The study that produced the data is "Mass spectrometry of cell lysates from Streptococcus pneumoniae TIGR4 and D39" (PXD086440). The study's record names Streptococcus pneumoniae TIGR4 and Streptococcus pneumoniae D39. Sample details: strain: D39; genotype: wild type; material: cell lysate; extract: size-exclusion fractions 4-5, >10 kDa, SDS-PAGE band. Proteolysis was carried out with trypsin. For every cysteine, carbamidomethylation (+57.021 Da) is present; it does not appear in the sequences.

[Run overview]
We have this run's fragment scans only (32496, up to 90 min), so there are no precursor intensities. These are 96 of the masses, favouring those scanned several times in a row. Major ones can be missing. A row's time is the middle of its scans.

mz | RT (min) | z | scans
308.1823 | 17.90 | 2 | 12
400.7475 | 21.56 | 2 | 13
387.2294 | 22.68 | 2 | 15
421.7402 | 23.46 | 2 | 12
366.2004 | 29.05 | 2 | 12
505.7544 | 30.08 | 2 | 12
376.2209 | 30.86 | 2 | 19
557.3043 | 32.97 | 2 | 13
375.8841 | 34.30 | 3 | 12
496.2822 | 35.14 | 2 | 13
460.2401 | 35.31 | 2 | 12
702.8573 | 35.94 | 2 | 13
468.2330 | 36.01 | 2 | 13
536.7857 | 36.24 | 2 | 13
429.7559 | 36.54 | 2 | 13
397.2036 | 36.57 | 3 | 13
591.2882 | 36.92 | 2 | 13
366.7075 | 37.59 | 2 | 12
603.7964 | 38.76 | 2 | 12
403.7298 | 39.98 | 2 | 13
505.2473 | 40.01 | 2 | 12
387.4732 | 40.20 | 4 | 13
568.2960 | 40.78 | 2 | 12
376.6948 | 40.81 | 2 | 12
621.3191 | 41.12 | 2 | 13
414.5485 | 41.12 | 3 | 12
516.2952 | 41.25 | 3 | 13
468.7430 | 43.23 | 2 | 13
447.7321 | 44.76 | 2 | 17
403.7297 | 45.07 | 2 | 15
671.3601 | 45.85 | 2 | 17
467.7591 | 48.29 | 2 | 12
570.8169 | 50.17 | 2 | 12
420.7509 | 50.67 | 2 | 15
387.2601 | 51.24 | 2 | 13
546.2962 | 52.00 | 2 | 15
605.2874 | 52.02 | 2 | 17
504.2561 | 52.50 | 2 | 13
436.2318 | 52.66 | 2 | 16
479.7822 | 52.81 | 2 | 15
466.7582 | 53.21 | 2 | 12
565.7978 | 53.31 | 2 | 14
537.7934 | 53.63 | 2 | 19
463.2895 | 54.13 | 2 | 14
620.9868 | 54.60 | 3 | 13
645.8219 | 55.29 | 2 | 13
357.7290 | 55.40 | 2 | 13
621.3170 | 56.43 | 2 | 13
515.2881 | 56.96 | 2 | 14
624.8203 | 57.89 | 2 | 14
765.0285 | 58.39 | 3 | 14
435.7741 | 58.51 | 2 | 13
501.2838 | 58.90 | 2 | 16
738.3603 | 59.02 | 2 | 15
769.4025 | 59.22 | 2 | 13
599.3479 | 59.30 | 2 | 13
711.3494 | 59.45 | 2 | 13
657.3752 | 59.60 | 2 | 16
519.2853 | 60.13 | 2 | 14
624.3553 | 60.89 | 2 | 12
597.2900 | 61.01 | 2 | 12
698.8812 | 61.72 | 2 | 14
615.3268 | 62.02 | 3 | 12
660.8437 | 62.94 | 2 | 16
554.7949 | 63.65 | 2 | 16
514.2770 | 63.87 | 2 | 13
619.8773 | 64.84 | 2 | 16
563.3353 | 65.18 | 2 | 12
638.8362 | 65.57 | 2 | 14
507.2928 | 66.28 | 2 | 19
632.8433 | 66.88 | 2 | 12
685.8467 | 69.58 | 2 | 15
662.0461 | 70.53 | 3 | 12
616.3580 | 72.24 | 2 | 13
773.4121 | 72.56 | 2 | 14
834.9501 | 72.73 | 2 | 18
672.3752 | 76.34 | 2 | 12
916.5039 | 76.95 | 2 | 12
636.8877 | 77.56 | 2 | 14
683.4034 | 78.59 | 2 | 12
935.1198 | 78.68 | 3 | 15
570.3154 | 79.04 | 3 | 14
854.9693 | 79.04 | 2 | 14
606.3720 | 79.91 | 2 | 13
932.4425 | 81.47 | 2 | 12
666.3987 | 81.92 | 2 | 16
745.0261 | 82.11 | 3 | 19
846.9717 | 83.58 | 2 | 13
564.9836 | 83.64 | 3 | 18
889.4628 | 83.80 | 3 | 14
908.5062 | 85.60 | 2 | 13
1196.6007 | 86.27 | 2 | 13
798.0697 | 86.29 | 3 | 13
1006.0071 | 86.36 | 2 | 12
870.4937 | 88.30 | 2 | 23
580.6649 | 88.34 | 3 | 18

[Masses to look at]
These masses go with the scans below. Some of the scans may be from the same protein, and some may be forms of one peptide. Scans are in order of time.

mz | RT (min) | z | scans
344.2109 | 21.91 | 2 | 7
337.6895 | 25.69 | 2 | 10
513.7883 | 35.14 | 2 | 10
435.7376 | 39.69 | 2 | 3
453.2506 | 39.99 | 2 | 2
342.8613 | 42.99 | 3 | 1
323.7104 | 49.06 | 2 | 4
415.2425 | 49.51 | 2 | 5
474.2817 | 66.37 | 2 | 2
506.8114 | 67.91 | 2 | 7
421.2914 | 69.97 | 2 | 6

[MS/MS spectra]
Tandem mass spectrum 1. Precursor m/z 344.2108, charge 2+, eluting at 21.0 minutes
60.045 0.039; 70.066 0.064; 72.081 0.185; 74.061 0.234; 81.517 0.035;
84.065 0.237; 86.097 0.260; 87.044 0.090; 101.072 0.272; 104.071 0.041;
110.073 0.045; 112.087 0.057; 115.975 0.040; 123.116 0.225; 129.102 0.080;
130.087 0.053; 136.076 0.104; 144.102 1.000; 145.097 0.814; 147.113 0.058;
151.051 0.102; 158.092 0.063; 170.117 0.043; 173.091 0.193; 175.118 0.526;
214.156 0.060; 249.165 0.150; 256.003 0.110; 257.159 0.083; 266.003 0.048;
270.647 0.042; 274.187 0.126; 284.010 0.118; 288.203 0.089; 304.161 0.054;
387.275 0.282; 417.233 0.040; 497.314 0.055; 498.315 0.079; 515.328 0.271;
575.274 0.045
Rank 1: ATGAVLR (more likely than not, 70%); or something else (less likely, 30%)
From: Dihydrolipoamide dehydrogenase (GM536_09530, A0A0T8A328), if the peptide is right
Marked peaks: 175.12 is y1, 288.20 is y2, 515.33 is y5, 173.09 is b2, 158.09 is y1-NH3, 145.10 is a2, 72.08 is immonium V, 74.06 is immonium T, 86.10 is immonium L/I, 112.09 is immonium R-NH3

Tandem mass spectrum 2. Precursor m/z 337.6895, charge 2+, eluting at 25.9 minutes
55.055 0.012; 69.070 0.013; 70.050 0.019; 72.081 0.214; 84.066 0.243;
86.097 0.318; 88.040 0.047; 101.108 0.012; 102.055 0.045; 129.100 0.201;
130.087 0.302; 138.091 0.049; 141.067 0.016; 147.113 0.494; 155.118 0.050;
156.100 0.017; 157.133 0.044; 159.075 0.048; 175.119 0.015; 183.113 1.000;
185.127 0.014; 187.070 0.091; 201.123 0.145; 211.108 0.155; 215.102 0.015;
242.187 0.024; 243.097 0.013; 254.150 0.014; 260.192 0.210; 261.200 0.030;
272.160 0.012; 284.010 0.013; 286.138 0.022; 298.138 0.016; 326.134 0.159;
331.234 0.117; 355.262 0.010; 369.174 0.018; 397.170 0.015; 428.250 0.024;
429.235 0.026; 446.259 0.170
Rank 1: unknown

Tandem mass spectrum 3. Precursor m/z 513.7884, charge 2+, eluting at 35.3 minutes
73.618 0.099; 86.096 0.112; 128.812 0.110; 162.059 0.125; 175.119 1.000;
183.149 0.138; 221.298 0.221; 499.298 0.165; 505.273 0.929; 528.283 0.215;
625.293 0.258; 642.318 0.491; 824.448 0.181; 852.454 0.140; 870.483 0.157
Rank 1: RLEENPLR (almost certain, 99%)
From: Histidine--tRNA ligase (hisS, Q04I50)
Marked peaks: 175.12 is y1, 499.30 is y4, 528.28 is b4, 642.32 is b5, 852.45 is b7, 625.29 is b5-NH3, 505.27 is p-NH3^2, 86.10 is immonium L/I

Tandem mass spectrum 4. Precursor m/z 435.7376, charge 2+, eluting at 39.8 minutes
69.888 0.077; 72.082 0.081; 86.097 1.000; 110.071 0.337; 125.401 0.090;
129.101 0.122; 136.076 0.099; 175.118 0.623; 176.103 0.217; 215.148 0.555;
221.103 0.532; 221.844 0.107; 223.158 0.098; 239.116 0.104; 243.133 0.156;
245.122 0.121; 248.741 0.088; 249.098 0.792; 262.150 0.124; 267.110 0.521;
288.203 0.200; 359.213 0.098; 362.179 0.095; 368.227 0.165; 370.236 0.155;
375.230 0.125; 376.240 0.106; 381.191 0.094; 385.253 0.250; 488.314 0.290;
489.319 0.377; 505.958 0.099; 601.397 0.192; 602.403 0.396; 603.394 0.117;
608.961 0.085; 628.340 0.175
Rank 1: LEENPLR (highly likely, 95%)
From: Histidine--tRNA ligase (hisS, Q04I50)
Marked peaks: 175.12 is y1, 288.20 is y2, 385.25 is y3, 628.34 is y5, 243.13 is b2, 368.23 is y3-NH3, 86.10 is immonium L/I

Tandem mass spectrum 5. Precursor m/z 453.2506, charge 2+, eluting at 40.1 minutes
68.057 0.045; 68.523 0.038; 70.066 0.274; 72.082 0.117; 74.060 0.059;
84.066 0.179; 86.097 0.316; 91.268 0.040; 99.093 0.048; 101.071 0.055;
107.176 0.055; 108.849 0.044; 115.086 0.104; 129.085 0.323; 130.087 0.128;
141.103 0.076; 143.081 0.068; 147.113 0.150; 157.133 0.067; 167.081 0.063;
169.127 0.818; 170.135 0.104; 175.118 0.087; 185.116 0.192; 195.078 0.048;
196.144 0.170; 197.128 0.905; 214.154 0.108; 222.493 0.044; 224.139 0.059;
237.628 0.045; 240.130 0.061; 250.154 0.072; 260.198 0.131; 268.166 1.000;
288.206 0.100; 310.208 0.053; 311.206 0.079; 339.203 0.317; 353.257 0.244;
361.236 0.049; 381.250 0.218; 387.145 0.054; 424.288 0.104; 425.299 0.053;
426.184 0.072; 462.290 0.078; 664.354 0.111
Rank 1: QISDTTLK (highly likely, 90%)
From: Adapter protein MecA (mecA, Q04JY5)
Marked peaks: 147.11 is y1, 260.20 is y2, 462.29 is y4, 664.35 is y6, 130.09 is y1-NH3, 224.14 is b2-H2O, 101.07 is a1, 214.15 is a2, 74.06 is immonium T, 86.10 is immonium L/I

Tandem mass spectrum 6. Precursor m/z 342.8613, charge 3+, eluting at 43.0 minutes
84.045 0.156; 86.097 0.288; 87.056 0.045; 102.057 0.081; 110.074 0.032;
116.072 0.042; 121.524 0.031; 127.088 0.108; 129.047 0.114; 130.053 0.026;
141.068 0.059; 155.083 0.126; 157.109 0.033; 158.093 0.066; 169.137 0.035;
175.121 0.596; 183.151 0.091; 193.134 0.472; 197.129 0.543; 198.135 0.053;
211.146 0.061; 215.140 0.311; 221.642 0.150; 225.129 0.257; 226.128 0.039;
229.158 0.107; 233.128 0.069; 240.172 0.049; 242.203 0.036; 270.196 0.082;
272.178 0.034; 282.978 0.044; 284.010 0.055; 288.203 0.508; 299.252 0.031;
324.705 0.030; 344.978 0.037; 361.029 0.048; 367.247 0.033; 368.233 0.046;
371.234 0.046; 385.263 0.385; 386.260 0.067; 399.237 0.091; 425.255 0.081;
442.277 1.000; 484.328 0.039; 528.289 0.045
Against scan 4, this peptide measures about 156.10 Da heavier. Shared peaks include that scan's y1, y2 and y3. Shifted by that mass: scan 4's b2 to 399.24 (b3 here).
Rank 1: RLEENPLR (almost certain, 99%)
From: Histidine--tRNA ligase (hisS, Q04I50)
Marked peaks: 175.12 is y1, 288.20 is y2, 385.26 is y3, 193.13 is y3^2, 270.20 is b2, 399.24 is b3, 528.29 is b4, 157.11 is y1-H2O, 158.09 is y1-NH3, 367.25 is y3-H2O, 368.23 is y3-NH3, 127.09 is b2-NH3^2, 242.20 is a2, 371.23 is a3, 84.05 is immonium E-H2O, 86.10 is immonium L/I, 87.06 is immonium N, 102.06 is immonium E

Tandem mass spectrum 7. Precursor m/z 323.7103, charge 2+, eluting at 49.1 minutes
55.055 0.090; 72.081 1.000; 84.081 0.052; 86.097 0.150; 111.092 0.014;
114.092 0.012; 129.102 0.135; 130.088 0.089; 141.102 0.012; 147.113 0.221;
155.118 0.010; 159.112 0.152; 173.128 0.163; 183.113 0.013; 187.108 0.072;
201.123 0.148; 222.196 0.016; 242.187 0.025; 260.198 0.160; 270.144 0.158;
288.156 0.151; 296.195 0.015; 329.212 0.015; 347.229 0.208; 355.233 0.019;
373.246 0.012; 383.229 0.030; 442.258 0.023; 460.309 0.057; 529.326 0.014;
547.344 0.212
Rank 1: no peptide assigned

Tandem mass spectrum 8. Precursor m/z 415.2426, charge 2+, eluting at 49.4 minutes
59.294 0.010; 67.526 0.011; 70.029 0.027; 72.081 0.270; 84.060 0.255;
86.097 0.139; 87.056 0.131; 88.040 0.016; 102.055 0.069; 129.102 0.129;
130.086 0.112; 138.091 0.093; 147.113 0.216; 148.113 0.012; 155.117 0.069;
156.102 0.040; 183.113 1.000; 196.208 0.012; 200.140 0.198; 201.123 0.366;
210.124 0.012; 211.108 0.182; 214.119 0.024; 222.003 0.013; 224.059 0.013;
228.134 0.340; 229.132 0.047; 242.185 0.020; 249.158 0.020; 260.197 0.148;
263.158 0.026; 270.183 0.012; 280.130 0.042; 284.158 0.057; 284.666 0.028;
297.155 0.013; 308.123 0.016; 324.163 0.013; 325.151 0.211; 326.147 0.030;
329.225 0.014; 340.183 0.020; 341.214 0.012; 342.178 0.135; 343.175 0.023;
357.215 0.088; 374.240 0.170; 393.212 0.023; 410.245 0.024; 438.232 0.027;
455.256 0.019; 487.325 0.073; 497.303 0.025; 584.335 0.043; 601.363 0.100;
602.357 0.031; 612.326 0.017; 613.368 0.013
Rank 1: EVNLNIK (highly likely, 90%)
Marked peaks: 147.11 is y1, 260.20 is y2, 374.24 is y3, 487.33 is y4, 601.36 is y5, 129.10 is y1-H2O, 130.09 is y1-NH3, 242.19 is y2-H2O, 357.22 is y3-NH3, 584.34 is y5-NH3, 211.11 is b2-H2O, 325.15 is b3-H2O, 438.23 is b4-H2O, 102.06 is a1, 201.12 is a2, 200.14 is int(NL-CO), 214.12 is int(VN), 228.13 is int(NL), 342.18 is int(NLN), 72.08 is immonium V, 86.10 is immonium L/I, 87.06 is immonium N

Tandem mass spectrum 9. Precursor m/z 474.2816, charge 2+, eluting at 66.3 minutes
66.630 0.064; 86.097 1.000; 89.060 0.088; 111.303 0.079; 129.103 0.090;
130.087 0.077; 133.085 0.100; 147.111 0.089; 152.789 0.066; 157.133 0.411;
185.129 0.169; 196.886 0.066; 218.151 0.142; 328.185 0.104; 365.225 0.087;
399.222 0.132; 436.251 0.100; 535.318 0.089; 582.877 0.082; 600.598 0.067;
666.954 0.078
Rank 1: LADLVAFAK (almost certain, 99%)
From: Adapter protein MecA (mecA, Q04JY5)
Marked peaks: 147.11 is y1, 218.15 is y2, 365.23 is y3, 436.25 is y4, 535.32 is y5, 185.13 is b2, 129.10 is y1-H2O, 130.09 is y1-NH3, 157.13 is a2, 328.19 is int(DLV), 399.22 is int(ADLV), 86.10 is immonium L/I

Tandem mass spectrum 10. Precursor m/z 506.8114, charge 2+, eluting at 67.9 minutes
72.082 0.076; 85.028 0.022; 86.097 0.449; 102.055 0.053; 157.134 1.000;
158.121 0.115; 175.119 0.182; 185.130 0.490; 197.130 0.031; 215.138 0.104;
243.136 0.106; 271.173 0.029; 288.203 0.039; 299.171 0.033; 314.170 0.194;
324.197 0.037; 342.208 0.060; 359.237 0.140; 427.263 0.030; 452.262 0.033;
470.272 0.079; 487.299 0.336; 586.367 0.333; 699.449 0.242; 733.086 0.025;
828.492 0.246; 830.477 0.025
Rank 1: ALELVQALR (almost certain, 99%)
From: Histidine--tRNA ligase (hisS, Q04I50)
Marked peaks: 175.12 is y1, 288.20 is y2, 359.24 is y3, 487.30 is y4, 586.37 is y5, 699.45 is y6, 828.49 is y7, 185.13 is b2, 314.17 is b3, 271.17 is y2-NH3, 342.21 is y3-NH3, 470.27 is y4-NH3, 157.13 is a2, 215.14 is int(LE-CO), 243.14 is int(LE), 299.17 is int(VQA), 72.08 is immonium V, 86.10 is immonium L/I, 102.06 is immonium E

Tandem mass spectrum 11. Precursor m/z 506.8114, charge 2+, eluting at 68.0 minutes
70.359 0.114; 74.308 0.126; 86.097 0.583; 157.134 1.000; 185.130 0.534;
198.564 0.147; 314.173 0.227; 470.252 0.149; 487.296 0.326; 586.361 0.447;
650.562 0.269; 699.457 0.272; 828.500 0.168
Same precursor as scan 10 and at about the same time. Shared peaks include that scan's b2, b3, y6 and y7.
Rank 1: ALELVQALR (almost certain, 99%)
From: Histidine--tRNA ligase (hisS, Q04I50)
Marked peaks: 699.46 is y6, 828.50 is y7, 185.13 is b2, 314.17 is b3, 157.13 is a2, 86.10 is immonium L/I

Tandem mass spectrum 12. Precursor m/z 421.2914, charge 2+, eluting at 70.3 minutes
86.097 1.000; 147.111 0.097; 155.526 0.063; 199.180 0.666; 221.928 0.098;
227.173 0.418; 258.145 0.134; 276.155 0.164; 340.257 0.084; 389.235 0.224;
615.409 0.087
Rank 1: LLLILEK (almost certain, 99%)
From: Histidine--tRNA ligase (hisS, Q04I50)
Marked peaks: 147.11 is y1, 276.16 is y2, 389.24 is y3, 615.41 is y5, 227.17 is b2, 340.26 is b3, 258.15 is y2-H2O, 199.18 is a2, 86.10 is immonium L/I

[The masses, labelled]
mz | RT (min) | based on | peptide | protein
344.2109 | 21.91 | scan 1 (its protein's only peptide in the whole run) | ATGAVLR (uncertain) | Dihydrolipoamide dehydrogenase (A0A0T8A328), if the peptide is right (rests on one peptide)
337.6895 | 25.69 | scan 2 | unknown | -
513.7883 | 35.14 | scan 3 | RLEENPLR | hisS
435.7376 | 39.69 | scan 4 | LEENPLR | hisS
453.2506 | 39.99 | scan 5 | QISDTTLK | mecA
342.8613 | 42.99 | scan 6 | RLEENPLR | hisS
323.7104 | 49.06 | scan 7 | unknown | -
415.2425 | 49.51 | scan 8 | EVNLNIK | -
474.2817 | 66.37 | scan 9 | LADLVAFAK | mecA
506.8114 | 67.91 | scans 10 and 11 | ALELVQALR | hisS
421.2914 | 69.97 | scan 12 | LLLILEK | hisS

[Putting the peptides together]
- Scans 3, 4, 6, 10, 11 and 12: 4 peptides of Histidine--tRNA ligase (hisS, Q04I50). These scans cover residues 199-206, 312-318 and 344-352 of its 429 residues.
- Scans 5 and 9: 2 peptides of Adapter protein MecA (mecA, Q04JY5). These scans cover residues 5-12 and 162-170 of its 245 residues.